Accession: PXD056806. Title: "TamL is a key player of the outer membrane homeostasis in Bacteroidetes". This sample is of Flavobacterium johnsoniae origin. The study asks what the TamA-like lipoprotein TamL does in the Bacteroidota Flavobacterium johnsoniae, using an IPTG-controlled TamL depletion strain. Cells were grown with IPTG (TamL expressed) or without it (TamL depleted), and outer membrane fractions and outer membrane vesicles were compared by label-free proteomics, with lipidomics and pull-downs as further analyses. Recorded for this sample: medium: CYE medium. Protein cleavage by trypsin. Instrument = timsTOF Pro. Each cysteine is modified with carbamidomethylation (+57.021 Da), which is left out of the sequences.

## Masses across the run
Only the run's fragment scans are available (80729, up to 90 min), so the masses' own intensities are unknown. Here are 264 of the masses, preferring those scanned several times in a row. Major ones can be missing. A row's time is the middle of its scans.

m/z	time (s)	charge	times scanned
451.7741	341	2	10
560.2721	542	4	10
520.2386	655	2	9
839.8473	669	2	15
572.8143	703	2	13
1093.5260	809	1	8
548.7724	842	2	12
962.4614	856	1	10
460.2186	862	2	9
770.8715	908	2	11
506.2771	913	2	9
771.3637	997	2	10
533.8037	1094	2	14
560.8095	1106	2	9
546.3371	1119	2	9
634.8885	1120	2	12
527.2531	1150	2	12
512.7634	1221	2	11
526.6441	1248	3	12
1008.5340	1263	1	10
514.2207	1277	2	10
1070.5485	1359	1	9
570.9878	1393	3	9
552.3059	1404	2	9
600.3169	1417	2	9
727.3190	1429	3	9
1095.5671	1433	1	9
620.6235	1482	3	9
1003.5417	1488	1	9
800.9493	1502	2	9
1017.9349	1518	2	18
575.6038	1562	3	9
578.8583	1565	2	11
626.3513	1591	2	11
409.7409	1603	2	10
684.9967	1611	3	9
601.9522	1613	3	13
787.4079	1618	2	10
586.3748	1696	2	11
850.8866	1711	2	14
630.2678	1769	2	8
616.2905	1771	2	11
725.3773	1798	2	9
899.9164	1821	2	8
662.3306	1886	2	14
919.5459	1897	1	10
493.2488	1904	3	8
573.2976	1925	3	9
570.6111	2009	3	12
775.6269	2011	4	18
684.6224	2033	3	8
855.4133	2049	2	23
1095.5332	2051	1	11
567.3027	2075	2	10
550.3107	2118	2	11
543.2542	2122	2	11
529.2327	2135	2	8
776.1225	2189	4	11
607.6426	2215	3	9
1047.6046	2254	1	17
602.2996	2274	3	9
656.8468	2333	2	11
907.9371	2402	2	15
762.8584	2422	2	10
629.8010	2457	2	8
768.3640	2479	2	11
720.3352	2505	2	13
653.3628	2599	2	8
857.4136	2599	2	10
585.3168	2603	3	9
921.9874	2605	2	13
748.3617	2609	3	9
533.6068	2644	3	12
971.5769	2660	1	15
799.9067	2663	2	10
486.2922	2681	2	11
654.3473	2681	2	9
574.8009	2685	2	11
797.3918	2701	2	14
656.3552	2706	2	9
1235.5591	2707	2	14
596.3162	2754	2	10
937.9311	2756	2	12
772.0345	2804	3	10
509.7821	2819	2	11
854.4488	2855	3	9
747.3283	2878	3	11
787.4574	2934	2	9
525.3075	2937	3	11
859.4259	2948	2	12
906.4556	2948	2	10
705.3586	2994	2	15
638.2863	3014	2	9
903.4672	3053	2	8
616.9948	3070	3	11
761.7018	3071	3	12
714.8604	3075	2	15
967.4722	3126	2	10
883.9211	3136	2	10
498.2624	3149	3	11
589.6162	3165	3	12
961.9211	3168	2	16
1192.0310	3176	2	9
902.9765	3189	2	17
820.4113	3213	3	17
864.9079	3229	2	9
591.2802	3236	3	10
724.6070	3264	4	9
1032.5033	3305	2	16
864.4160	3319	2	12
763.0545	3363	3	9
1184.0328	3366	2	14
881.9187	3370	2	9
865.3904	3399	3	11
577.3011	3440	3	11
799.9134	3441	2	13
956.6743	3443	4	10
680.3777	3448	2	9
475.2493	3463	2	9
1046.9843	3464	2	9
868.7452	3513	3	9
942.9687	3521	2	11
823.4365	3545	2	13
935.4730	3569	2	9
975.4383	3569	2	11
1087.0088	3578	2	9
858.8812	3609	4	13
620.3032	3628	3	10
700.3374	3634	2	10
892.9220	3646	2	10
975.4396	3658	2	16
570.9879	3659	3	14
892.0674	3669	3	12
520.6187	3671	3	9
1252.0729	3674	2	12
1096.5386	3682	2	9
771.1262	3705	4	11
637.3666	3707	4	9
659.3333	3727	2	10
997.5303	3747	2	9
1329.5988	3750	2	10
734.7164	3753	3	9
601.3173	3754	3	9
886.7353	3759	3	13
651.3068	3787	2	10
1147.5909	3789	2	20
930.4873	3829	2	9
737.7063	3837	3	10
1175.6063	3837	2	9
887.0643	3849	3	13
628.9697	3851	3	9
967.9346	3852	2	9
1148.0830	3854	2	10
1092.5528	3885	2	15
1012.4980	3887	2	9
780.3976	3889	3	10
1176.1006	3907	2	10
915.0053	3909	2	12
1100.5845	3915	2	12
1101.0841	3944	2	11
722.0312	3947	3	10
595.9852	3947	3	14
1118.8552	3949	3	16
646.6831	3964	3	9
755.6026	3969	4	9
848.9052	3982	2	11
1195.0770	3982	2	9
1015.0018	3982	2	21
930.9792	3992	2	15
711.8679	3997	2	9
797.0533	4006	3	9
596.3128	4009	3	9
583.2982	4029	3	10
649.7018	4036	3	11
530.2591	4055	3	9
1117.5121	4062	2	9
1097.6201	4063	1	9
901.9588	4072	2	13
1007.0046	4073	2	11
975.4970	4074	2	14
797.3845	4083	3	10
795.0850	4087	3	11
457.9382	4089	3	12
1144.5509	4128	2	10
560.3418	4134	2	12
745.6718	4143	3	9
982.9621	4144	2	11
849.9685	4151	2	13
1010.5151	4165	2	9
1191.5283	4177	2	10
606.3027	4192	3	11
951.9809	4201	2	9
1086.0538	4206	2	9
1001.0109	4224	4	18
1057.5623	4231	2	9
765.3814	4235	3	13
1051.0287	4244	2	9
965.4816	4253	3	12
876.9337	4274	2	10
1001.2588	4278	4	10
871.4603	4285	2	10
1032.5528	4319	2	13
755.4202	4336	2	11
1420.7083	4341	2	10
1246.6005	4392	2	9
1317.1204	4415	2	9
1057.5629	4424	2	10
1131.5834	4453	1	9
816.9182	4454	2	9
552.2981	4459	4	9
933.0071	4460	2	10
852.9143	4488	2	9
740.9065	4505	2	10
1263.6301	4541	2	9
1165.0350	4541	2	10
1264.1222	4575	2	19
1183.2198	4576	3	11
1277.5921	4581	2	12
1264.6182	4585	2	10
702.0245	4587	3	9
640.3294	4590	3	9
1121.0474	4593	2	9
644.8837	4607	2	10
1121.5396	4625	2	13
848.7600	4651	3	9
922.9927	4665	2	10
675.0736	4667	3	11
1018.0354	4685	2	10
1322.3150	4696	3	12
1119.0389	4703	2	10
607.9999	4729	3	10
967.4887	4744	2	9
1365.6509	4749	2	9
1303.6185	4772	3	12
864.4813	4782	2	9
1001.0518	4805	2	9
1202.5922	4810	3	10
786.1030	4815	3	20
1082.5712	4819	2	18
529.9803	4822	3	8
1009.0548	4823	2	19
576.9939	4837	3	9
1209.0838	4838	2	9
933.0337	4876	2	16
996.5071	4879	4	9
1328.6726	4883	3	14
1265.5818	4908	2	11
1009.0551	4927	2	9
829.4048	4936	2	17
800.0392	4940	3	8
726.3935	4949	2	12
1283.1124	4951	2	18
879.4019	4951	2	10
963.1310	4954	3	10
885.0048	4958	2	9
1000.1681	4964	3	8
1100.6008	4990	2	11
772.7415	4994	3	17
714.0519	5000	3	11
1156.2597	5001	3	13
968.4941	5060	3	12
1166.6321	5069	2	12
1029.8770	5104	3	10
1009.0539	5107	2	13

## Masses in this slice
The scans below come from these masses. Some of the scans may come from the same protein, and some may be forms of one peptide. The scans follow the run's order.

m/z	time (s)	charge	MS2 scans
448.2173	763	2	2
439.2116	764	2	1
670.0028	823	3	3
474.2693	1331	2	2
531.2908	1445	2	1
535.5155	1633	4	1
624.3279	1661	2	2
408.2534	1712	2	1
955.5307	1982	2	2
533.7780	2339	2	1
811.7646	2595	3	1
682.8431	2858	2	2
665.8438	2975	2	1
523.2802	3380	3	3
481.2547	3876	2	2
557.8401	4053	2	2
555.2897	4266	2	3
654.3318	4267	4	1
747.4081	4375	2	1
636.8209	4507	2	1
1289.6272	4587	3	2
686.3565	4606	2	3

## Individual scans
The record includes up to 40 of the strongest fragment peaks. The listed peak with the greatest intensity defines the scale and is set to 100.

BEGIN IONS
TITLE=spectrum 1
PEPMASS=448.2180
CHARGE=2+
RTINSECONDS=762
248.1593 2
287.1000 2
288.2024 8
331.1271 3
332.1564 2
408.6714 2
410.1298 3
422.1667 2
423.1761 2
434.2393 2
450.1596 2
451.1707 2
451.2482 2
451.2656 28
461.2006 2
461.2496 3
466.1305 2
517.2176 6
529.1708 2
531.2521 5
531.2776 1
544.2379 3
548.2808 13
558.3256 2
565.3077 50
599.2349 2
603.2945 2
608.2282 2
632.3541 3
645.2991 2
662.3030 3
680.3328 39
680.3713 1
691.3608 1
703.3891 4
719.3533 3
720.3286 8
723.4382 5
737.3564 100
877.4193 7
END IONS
Matched peaks: y2 288.2024 | y3 451.2656 | y4 565.3077 | y5 680.3328 | y6 737.3564 | b4 331.1271 | b6 608.2282 | y3-NH3 434.2393 | y4-NH3 548.2808 | y5-NH3²⁺ 332.1564 | y6-NH3 720.3286 | int GDN 287.1000 | int GDNY 450.1596
Likeliest peptide: GTGDNYIR
ID confidence: firm
Protein: Quinol:cytochrome c oxidoreductase quinone-binding subunit 1 (SAMN05444388_101279, A0A1M6RBZ0)

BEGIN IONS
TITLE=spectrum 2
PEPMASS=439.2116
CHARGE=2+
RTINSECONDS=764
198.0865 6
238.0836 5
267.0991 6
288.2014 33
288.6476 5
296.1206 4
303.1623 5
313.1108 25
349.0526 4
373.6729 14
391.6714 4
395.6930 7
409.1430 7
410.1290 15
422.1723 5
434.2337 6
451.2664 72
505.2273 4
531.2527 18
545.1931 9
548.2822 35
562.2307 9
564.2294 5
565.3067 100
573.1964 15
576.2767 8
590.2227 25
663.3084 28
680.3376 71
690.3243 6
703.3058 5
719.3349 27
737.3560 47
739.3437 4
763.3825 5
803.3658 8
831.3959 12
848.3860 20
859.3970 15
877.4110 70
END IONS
Relative to scan 1, this peptide measures about 18.01 Da lighter. Shared peaks include scan 1's y2, y3, y4, y5 and y6. Shifted by that mass: scan 1's b4 to 313.1108, b6 to 590.2227.
Matched peaks: y2 288.2014 | y3 451.2664 | y4 565.3067 | y5 680.3376 | y6 737.3560 | b3 198.0865 | b4 313.1108 | b6 590.2227 | b7 703.3058 | y3-NH3 434.2337 | y4-NH3 548.2822 | y5-NH3 663.3084 | y6-H2O 719.3349 | y7-NH3 803.3658 | b5-H2O 409.1430 | b5-NH3 410.1290 | b6-NH3 573.1964 | precursor 877.4110
Likeliest peptide: GT[-18.0106]GDNYIR
ID confidence: good
Protein: Quinol:cytochrome c oxidoreductase quinone-binding subunit 1 (SAMN05444388_101279, A0A1M6RBZ0)

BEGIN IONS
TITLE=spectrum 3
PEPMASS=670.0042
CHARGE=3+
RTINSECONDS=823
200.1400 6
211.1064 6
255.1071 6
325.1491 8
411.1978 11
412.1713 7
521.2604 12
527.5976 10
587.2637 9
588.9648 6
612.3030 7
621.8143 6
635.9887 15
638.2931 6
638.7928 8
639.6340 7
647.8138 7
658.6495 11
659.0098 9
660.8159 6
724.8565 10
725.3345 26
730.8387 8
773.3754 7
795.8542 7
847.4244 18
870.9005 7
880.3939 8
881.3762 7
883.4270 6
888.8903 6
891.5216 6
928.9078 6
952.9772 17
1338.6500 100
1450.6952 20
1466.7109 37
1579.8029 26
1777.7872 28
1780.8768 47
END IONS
Matched peaks: y9²⁺ 521.2604 | y12 1338.6500 | y13 1466.7109 | y14 1579.8029 | y15²⁺ 847.4244 | y16 1780.8768 | y11-H2O²⁺ 612.3030 | y12-H2O²⁺ 660.8159 | y13-H2O²⁺ 724.8565 | y13-NH3²⁺ 725.3345 | b2-NH3 211.1064 | b4-H2O 411.1978 | a2 200.1400
Likeliest peptide: NLSNLQPAEGSTHNQNKR
ID confidence: good
Protein: Large ribosomal subunit protein uL15 (rplO, A5FN02)

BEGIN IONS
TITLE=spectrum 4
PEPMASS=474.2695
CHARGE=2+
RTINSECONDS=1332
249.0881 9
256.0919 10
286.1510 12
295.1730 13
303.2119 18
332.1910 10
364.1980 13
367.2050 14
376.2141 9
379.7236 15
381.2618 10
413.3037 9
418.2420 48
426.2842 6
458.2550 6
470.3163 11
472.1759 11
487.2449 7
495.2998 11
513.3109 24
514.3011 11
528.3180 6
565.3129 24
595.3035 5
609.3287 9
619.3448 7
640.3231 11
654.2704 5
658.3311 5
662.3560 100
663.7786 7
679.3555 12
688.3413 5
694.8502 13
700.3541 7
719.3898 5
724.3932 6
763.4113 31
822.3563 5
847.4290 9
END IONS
Matched peaks: y2 303.2119 | y3 418.2420 | y4 565.3129 | y5 662.3560 | y6 763.4113
Likeliest peptide: AITPFN[+0.9840]KR
ID confidence: good
Protein: Quinol:cytochrome c oxidoreductase quinone-binding subunit 1 (SAMN05444388_101279, A0A1M6RBZ0)

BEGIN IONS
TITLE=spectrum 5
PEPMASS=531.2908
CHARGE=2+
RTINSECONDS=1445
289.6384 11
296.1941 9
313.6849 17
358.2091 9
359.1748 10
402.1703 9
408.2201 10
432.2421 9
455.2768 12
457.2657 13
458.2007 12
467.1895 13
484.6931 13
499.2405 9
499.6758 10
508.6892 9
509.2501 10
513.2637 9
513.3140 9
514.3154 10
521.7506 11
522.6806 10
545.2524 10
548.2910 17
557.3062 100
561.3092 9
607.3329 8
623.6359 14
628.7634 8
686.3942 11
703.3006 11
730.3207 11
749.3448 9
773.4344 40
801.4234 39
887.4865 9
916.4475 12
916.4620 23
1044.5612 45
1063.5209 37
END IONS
Matched peaks: y3 408.2201 | b5 557.3062 | b7 801.4234 | y7-NH3 773.4344
Likeliest peptide: DRAITPFNK
ID confidence: good
Protein: Quinol:cytochrome c oxidoreductase quinone-binding subunit 1 (SAMN05444388_101279, A0A1M6RBZ0)

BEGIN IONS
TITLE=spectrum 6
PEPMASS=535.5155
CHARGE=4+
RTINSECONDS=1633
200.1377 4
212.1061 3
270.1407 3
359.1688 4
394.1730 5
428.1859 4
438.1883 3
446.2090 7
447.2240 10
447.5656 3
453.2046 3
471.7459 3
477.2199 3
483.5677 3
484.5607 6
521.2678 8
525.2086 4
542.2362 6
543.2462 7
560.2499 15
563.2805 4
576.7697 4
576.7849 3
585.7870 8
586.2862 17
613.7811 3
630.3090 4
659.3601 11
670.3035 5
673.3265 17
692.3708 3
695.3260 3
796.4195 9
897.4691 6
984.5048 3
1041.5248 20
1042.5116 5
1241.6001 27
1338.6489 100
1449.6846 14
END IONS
Matched peaks: y5 659.3601 | y6 796.4195 | y7 897.4691 | y8 984.5048 | y9 1041.5248 | y9²⁺ 521.2678 | y10²⁺ 585.7870 | y11 1241.6001 | y12 1338.6489 | b4 446.2090 | b5 560.2499 | b6 673.3265 | y10-H2O²⁺ 576.7849 | y13-NH3 1449.6846 | b5-H2O 542.2362 | int PAEGST 543.2462
Likeliest peptide: MNLSNLQPAEGSTHNQNKR
ID confidence: firm
Protein: Large ribosomal subunit protein uL15 (rplO, A5FN02)

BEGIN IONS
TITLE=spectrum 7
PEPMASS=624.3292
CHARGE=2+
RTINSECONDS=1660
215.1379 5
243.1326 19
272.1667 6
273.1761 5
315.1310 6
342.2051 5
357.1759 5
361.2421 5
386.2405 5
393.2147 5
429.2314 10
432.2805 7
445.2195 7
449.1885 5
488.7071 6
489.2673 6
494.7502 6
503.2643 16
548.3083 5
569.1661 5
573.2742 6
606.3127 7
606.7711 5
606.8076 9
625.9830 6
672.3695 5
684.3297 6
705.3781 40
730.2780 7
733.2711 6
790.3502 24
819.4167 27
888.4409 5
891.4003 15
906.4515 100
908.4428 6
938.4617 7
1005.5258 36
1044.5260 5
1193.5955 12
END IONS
Matched peaks: y3 361.2421 | y4 432.2805 | y7 705.3781 | y8 819.4167 | y9 906.4515 | y10 1005.5258 | y10²⁺ 503.2643 | b2 243.1326 | b3 342.2051 | b4 429.2314 | y9-H2O 888.4409 | y9-NH3²⁺ 445.2195 | y10-NH3²⁺ 494.7502 | b7-NH3 684.3297 | a2 215.1379
Likeliest peptide: ELVSNGTDATLK
ID confidence: firm
Protein: Heat shock protein Hsp90 (Fjoh_0260, A5FND0)

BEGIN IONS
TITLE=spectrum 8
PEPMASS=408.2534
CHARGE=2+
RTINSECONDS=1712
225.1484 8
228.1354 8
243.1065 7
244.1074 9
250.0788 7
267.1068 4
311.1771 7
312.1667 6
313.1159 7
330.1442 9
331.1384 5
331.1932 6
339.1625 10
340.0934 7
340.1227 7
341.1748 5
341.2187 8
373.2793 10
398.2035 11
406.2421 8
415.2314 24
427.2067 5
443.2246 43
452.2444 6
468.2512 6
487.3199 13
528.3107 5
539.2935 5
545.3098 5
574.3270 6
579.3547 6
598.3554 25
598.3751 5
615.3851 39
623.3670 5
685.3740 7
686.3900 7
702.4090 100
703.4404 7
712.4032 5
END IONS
Matched peaks: y3 373.2793 | y4 487.3199 | y5 615.3851 | y6 702.4090 | b4 443.2246 | y5-NH3 598.3554 | b3-H2O 311.1771 | a4 415.2314 | int NL 228.1354 | int QN 243.1065 | int NLL 341.2187
Likeliest peptide: LSQNLLK
ID confidence: fair
Protein: Heat shock protein Hsp90 (Fjoh_0260, A5FND0), if the peptide is right

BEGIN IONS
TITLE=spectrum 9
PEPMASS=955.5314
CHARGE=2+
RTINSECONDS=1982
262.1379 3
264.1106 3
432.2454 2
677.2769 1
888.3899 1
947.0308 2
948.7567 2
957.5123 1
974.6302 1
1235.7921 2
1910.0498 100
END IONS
Matched peaks: y2 262.1379 | y4 432.2454 | y11 1235.7921 | precursor-NH3²⁺ 947.0308 | precursor 1910.0498
Likeliest peptide: SSHYEAPIRKPLVIGDK
ID confidence: tentative
Protein: Quinol:cytochrome c oxidoreductase quinone-binding subunit 1 (SAMN05444388_101279, A0A1M6RBZ0), if the peptide is right

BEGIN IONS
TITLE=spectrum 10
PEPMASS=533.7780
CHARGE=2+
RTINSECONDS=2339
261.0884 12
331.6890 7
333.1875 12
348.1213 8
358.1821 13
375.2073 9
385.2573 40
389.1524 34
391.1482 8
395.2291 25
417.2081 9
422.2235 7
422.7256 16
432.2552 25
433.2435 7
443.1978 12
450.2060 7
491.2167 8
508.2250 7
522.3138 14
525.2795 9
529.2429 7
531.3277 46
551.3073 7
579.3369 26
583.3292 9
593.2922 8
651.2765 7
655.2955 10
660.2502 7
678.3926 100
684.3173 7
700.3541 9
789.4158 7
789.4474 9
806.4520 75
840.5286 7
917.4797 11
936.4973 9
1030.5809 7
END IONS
Matched peaks: y3 333.1875 | y4 432.2552 | y5 531.3277 | y6 678.3926 | y7 806.4520 | b2 261.0884 | b3 389.1524 | y7-NH3 789.4158 | y8-H2O 917.4797 | int FVVS 433.2435
Likeliest peptide: MEQFVVSAR
ID confidence: good
Protein: DNA polymerase III subunit gamma/tau (dnaX, A5FB95)

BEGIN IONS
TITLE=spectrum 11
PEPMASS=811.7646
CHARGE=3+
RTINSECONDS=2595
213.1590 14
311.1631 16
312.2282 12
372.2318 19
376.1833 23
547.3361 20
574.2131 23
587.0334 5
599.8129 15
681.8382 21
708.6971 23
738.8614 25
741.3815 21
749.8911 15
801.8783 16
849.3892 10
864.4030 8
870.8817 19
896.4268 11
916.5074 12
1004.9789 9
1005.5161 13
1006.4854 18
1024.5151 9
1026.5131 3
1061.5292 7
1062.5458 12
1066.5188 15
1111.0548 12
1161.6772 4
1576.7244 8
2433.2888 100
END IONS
Matched peaks: y9 1024.5151 | y18²⁺ 1004.9789 | y19²⁺ 1061.5292 | y20²⁺ 1111.0548 | b2 213.1590 | b3 312.2282
Likeliest peptide: LVVLYAGNKDAQHSYIEAAKDK
ID confidence: tentative
Protein: Heat shock protein Hsp90 (Fjoh_0260, A5FND0), if the peptide is right

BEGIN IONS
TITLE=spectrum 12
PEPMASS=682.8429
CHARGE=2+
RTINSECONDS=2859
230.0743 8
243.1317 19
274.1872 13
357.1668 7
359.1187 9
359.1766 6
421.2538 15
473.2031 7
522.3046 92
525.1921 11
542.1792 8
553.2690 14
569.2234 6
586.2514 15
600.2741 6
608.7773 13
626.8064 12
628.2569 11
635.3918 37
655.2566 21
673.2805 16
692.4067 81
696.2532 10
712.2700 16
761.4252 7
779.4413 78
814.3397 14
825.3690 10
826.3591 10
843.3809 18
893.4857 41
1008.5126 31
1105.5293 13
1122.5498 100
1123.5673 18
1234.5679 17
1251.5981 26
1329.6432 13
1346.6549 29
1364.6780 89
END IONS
Matched peaks: y2 274.1872 | y3 421.2538 | y4 522.3046 | y5 635.3918 | y6 692.4067 | y7 779.4413 | y8 893.4857 | y9 1008.5126 | y10 1122.5498 | y11 1251.5981 | b2 243.1317 | b5 586.2514 | b6 673.2805 | b8 843.3809 | y7-H2O 761.4252 | y10-NH3 1105.5293 | y10-NH3²⁺ 553.2690 | y11-NH3 1234.5679 | b5-NH3 569.2234 | b6-H2O 655.2566 | b8-H2O 825.3690 | b8-NH3 826.3591 | precursor 1364.6780 | int END 359.1187
Likeliest peptide: IENDNSGLTFVR
ID confidence: firm
Protein: Heat shock protein Hsp90 (Fjoh_0260, A5FND0)

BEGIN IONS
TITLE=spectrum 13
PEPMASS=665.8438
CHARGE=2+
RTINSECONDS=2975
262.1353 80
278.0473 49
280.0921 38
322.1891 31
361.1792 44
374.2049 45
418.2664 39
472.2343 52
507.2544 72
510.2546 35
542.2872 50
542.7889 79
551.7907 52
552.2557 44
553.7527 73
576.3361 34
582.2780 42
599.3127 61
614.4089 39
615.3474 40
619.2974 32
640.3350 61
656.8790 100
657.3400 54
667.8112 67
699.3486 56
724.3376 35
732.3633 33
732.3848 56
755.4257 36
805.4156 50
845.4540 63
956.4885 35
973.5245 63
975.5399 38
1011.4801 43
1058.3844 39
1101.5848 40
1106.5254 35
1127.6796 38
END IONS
Matched peaks: y2 262.1353 | y6 732.3848 | y7 845.4540 | y8 973.5245 | y9 1101.5848 | b5 599.3127 | y8-NH3 956.4885 | y9-H2O²⁺ 542.2872 | y9-NH3²⁺ 542.7889 | b5-NH3 582.2780 | precursor-NH3²⁺ 657.3400
Likeliest peptide: TQQQIDEILDK
ID confidence: firm
Protein: Membrane associated serine protease, rhomboid family (SAMN05444388_103192, A0A1M5KS54)

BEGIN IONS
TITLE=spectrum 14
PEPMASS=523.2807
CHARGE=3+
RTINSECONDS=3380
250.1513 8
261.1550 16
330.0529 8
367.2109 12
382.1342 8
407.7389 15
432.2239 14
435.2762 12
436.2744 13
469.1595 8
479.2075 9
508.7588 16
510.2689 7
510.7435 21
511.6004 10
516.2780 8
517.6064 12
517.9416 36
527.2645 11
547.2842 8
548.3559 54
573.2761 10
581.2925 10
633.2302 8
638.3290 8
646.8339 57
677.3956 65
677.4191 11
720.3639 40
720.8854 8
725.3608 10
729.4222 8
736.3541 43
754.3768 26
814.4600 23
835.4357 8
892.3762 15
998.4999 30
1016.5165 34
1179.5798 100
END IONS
Matched peaks: y3 435.2762 | y4 548.3559 | y5 677.3956 | y6 814.4600 | y6²⁺ 407.7389 | y8 1016.5165 | y8²⁺ 508.7588 | y9 1179.5798 | y10²⁺ 646.8339 | y11²⁺ 720.3639 | b6 754.3768 | b8²⁺ 510.7435 | y8-H2O 998.4999 | y9-H2O²⁺ 581.2925 | y10-NH3²⁺ 638.3290 | b6-H2O 736.3541 | precursor-NH3³⁺ 517.6064 | int DHE 382.1342 | int HEIF 527.2645
Likeliest peptide: KFLYSDHEIFLR
ID confidence: firm
Protein: Heat shock protein Hsp90 (Fjoh_0260, A5FND0)

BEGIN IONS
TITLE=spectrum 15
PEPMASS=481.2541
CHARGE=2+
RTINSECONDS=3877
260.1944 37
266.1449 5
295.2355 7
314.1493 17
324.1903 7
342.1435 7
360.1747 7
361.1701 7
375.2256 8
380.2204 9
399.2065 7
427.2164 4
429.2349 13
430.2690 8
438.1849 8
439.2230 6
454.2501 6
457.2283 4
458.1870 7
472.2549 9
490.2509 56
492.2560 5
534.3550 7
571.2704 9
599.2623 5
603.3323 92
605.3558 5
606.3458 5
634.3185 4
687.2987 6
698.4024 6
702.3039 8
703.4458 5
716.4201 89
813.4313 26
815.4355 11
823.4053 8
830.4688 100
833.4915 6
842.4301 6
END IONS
Matched peaks: y2 260.1944 | y3 375.2256 | y4 490.2509 | y5 603.3323 | y6 716.4201 | y7 830.4688 | b4 472.2549 | b6 702.3039 | y6-H2O 698.4024 | y7-NH3 813.4313 | b3-NH3 342.1435 | b4-H2O 454.2501 | int ILDD 457.2283
Likeliest peptide: MNILDDLK
ID confidence: firm
Protein: Membrane associated serine protease, rhomboid family (SAMN05444388_103192, A0A1M5KS54)

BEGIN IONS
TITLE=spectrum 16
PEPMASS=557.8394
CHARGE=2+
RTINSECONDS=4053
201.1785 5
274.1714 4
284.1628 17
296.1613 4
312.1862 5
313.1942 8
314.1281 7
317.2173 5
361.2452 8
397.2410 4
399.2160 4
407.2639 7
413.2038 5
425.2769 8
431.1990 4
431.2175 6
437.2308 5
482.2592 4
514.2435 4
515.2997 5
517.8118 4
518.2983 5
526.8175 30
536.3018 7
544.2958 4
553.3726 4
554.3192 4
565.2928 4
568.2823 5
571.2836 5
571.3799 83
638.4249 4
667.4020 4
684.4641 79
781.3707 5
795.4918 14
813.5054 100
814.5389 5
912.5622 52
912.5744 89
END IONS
Matched peaks: y3 361.2452 | y5 571.3799 | y6 684.4641 | y7 813.5054 | y8 912.5744 | b4 431.2175 | b5 544.2958 | y5-H2O 553.3726 | y7-H2O 795.4918 | b3-H2O 284.1628 | b4-H2O 413.2038 | int LPIT 425.2769
Likeliest peptide: TTVELPITIK
ID confidence: firm
Protein: DUF2911 domain-containing protein (Fjoh_4199, A5FC63)

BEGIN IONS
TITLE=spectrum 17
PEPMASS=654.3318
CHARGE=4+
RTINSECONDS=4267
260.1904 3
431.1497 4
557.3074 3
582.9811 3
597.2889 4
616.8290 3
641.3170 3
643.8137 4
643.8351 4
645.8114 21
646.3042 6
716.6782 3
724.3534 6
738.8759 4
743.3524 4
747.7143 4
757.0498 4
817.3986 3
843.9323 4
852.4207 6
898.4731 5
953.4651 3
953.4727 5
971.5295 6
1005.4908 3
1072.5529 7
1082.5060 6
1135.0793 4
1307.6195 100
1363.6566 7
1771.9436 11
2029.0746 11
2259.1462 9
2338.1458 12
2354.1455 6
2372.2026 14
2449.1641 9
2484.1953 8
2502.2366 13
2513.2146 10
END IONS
Compared with scan 12, the neutral mass is about 1249.63 Da heavier. Shifted by that mass: that scan's y4 to 1771.9436 (y15 here), y7 to 2029.0746 (y18 here), y10 to 2372.2026 (y21 here).
Matched peaks: y15 1771.9436 | y17²⁺ 971.5295 | y18 2029.0746 | y21 2372.2026 | y21-H2O 2354.1455 | y22-NH3 2484.1953
Likeliest peptide: IENDNSGLTFVRVDSDHIDNLIK
ID confidence: tentative
Protein: Heat shock protein Hsp90 (Fjoh_0260, A5FND0), if the peptide is right

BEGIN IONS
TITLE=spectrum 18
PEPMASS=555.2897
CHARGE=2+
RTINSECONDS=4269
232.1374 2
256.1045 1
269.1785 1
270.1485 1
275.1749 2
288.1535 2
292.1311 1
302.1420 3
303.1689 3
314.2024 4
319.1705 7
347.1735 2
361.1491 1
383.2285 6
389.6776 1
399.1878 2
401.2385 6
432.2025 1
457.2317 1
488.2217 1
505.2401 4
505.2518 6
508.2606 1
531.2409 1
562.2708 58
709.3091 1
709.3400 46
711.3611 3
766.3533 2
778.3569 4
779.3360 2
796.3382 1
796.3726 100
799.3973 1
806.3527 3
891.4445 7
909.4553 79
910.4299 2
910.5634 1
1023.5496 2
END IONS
Matched peaks: y2 232.1374 | y3 319.1705 | y4 505.2518 | y5 562.2708 | y6 709.3400 | y7 796.3726 | y8 909.4553 | b3 314.2024 | b4 401.2385 | y3-NH3 302.1420 | y4-NH3 488.2217 | y7-H2O 778.3569 | y7-NH3 779.3360 | y8-H2O 891.4445 | b4-H2O 383.2285 | int SFG 292.1311
Likeliest peptide: SILSFGWSGR
ID confidence: firm
Protein: Quinol:cytochrome c oxidoreductase quinone-binding subunit 1 (SAMN05444388_101279, A0A1M6RBZ0)

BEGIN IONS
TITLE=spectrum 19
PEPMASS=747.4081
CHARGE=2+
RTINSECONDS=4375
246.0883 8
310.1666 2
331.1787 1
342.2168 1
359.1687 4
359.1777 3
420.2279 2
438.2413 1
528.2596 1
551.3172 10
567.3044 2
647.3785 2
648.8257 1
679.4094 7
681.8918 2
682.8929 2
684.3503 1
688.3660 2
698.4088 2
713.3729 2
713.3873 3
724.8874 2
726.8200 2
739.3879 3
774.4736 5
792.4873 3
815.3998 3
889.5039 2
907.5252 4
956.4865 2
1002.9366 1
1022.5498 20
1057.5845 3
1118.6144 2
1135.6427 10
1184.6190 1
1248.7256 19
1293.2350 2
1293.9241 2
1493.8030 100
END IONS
Compared with scan 15, this peptide measures about 532.31 Da heavier. Moved by the same mass: scan 15's y2 to 792.4873 (y6 here), y3 to 907.5252 (y7 here), y4 to 1022.5498 (y8 here), y5 to 1135.6427 (y9 here), y6 to 1248.7256 (y10 here).
Matched peaks: y3 438.2413 | y4 551.3172 | y5 679.4094 | y6 792.4873 | y7 907.5252 | y8 1022.5498 | y9 1135.6427 | y10 1248.7256 | y11²⁺ 681.8918 | b2 246.0883 | b3 359.1777 | b7 815.3998 | b10 1184.6190 | y7-H2O 889.5039 | y9-NH3 1118.6144 | a3 331.1787 | precursor 1493.8030
Likeliest peptide: MNILDDLKLQYK
ID confidence: firm
Protein: Membrane associated serine protease, rhomboid family (SAMN05444388_103192, A0A1M5KS54)

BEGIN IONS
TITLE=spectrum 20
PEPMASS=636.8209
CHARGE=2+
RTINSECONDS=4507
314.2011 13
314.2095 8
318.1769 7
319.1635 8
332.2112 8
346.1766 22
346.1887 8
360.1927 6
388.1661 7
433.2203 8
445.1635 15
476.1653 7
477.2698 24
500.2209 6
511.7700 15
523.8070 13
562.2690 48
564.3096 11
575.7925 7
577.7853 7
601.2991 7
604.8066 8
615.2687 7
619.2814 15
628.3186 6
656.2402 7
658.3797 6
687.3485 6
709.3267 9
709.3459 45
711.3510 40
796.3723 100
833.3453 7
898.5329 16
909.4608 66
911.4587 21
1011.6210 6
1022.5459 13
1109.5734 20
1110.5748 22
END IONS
Compared with scan 18, this peptide measures about 163.06 Da heavier. Recurring here: scan 18's y5, y6, y7 and y8. Moved by the same mass: that scan's b3 to 477.2698 (b4 here), b4 to 564.3096 (b5 here).
Matched peaks: y5 562.2690 | y6 709.3459 | y7 796.3723 | y8 909.4608 | y9 1022.5459 | y9²⁺ 511.7700 | y10 1109.5734 | b4 477.2698 | b5 564.3096 | b3-H2O 346.1766 | precursor-NH3²⁺ 628.3186 | int SIL 314.2095 | y10 isotope 1110.5748
Likeliest peptide: YSILSFGWSGR
ID confidence: firm
Protein: Quinol:cytochrome c oxidoreductase quinone-binding subunit 1 (SAMN05444388_101279, A0A1M6RBZ0)

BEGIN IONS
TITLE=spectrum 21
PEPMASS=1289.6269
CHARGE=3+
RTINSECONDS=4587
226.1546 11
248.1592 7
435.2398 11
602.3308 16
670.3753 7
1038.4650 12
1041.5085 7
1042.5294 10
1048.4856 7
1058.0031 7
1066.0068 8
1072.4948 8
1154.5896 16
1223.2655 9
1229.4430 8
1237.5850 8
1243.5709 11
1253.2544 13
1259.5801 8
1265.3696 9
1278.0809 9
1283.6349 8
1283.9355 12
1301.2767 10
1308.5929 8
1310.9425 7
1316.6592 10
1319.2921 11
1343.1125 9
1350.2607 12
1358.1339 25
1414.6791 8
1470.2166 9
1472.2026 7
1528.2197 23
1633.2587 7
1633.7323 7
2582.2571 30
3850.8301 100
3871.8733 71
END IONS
Matched peaks: y2 248.1592 | y5 602.3308 | y9 1041.5085 | y10 1154.5896 | b6 670.3753 | b22²⁺ 1243.5709 | b29²⁺ 1633.2587 | precursor-NH3³⁺ 1283.9355
Likeliest peptide: TETLPKPEDAPEDYVNETVEIDNIINNPNPAWTK
ID confidence: tentative
Protein: Heat shock protein Hsp90 (Fjoh_0260, A5FND0), if the peptide is right

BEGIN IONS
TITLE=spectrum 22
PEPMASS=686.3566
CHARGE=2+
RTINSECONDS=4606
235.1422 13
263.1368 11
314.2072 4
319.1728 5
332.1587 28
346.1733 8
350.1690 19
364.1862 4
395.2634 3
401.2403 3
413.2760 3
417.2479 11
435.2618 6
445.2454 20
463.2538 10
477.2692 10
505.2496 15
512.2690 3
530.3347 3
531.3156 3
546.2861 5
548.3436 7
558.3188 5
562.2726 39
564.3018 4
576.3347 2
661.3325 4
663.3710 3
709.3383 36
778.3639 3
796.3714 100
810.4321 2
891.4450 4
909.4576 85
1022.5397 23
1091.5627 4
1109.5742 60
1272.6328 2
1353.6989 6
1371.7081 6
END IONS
Relative to scan 20, this peptide measures about 99.07 Da heavier. The peaks in common include that scan's y5, y6, y7, y8, y9 and y10. Moved by the same mass: that scan's b4 to 576.3347 (b5 here), b5 to 663.3710 (b6 here).
Matched peaks: y3 319.1728 | y4 505.2496 | y5 562.2726 | y6 709.3383 | y7 796.3714 | y8 909.4576 | y9 1022.5397 | y10 1109.5742 | y11 1272.6328 | b2 263.1368 | b3 350.1690 | b4 463.2538 | b5 576.3347 | b6 663.3710 | b7 810.4321 | y6-H2O²⁺ 346.1733 | y7-H2O 778.3639 | y8-H2O 891.4450 | y10-H2O 1091.5627 | y10-H2O²⁺ 546.2861 | b3-H2O 332.1587 | b4-H2O 445.2454 | b5-H2O 558.3188 | a2 235.1422 | a4 435.2618 | a5 548.3436 | precursor 1371.7081 | int SIL 314.2072 | int YSI 364.1862 | int SILS 401.2403 | int YSIL 477.2692
Likeliest peptide: VYSILSFGWSGR
ID confidence: firm
Protein: Quinol:cytochrome c oxidoreductase quinone-binding subunit 1 (SAMN05444388_101279, A0A1M6RBZ0)

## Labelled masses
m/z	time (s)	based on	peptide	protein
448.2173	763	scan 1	GTGDNYIR	Quinol:cytochrome c oxidoreductase quinone-binding subunit 1 (A0A1M6RBZ0)
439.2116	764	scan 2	GT[-18.0106]GDNYIR	Quinol:cytochrome c oxidoreductase quinone-binding subunit 1 (A0A1M6RBZ0)
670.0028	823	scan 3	NLSNLQPAEGSTHNQNKR	rplO
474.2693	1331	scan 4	AITPFN[+0.9840]KR	Quinol:cytochrome c oxidoreductase quinone-binding subunit 1 (A0A1M6RBZ0)
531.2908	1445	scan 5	DRAITPFNK	Quinol:cytochrome c oxidoreductase quinone-binding subunit 1 (A0A1M6RBZ0)
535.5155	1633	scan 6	MNLSNLQPAEGSTHNQNKR	rplO
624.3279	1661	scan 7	ELVSNGTDATLK	Heat shock protein Hsp90 (A5FND0)
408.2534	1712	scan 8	LSQNLLK (uncertain)	Heat shock protein Hsp90 (A5FND0), if the peptide is right
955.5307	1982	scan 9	SSHYEAPIRKPLVIGDK (uncertain)	Quinol:cytochrome c oxidoreductase quinone-binding subunit 1 (A0A1M6RBZ0), if the peptide is right
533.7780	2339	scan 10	MEQFVVSAR	dnaX
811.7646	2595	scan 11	LVVLYAGNKDAQHSYIEAAKDK (uncertain)	Heat shock protein Hsp90 (A5FND0), if the peptide is right
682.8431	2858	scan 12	IENDNSGLTFVR	Heat shock protein Hsp90 (A5FND0)
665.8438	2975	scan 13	TQQQIDEILDK	Membrane associated serine protease, rhomboid family (A0A1M5KS54)
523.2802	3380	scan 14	KFLYSDHEIFLR	Heat shock protein Hsp90 (A5FND0)
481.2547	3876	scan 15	MNILDDLK	Membrane associated serine protease, rhomboid family (A0A1M5KS54)
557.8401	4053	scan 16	TTVELPITIK	DUF2911 domain-containing protein (A5FC63)
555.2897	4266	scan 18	SILSFGWSGR	Quinol:cytochrome c oxidoreductase quinone-binding subunit 1 (A0A1M6RBZ0)
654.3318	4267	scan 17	IENDNSGLTFVRVDSDHIDNLIK (uncertain)	Heat shock protein Hsp90 (A5FND0), if the peptide is right
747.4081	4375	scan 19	MNILDDLKLQYK	Membrane associated serine protease, rhomboid family (A0A1M5KS54)
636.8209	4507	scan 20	YSILSFGWSGR	Quinol:cytochrome c oxidoreductase quinone-binding subunit 1 (A0A1M6RBZ0)
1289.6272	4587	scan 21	TETLPKPEDAPEDYVNETVEIDNIINNPNPAWTK (uncertain)	Heat shock protein Hsp90 (A5FND0), if the peptide is right
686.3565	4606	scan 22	VYSILSFGWSGR	Quinol:cytochrome c oxidoreductase quinone-binding subunit 1 (A0A1M6RBZ0)

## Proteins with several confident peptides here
- Scans 1, 2, 4, 5, 18, 20 and 22: 6 peptides of Quinol:cytochrome c oxidoreductase quinone-binding subunit 1 (SAMN05444388_101279, A0A1M6RBZ0). These scans cover residues 192-213 and 449-456 of its 466 residues. Scan 9 may belong here too.
- Scans 3 and 6: 2 peptides of Large ribosomal subunit protein uL15 (rplO, A5FN02). These scans cover residues 1-19 of its 150 residues.
- Scans 7, 12 and 14: 3 peptides of Heat shock protein Hsp90 (Fjoh_0260, A5FND0). These scans cover residues 19-42 and 472-483 of its 627 residues. Scans 8, 11, 17 and 21 may belong here too.
- Scans 13, 15 and 19: 3 peptides of Membrane associated serine protease, rhomboid family (SAMN05444388_103192, A0A1M5KS54). These scans cover residues 1-12 and 255-265 of its 287 residues.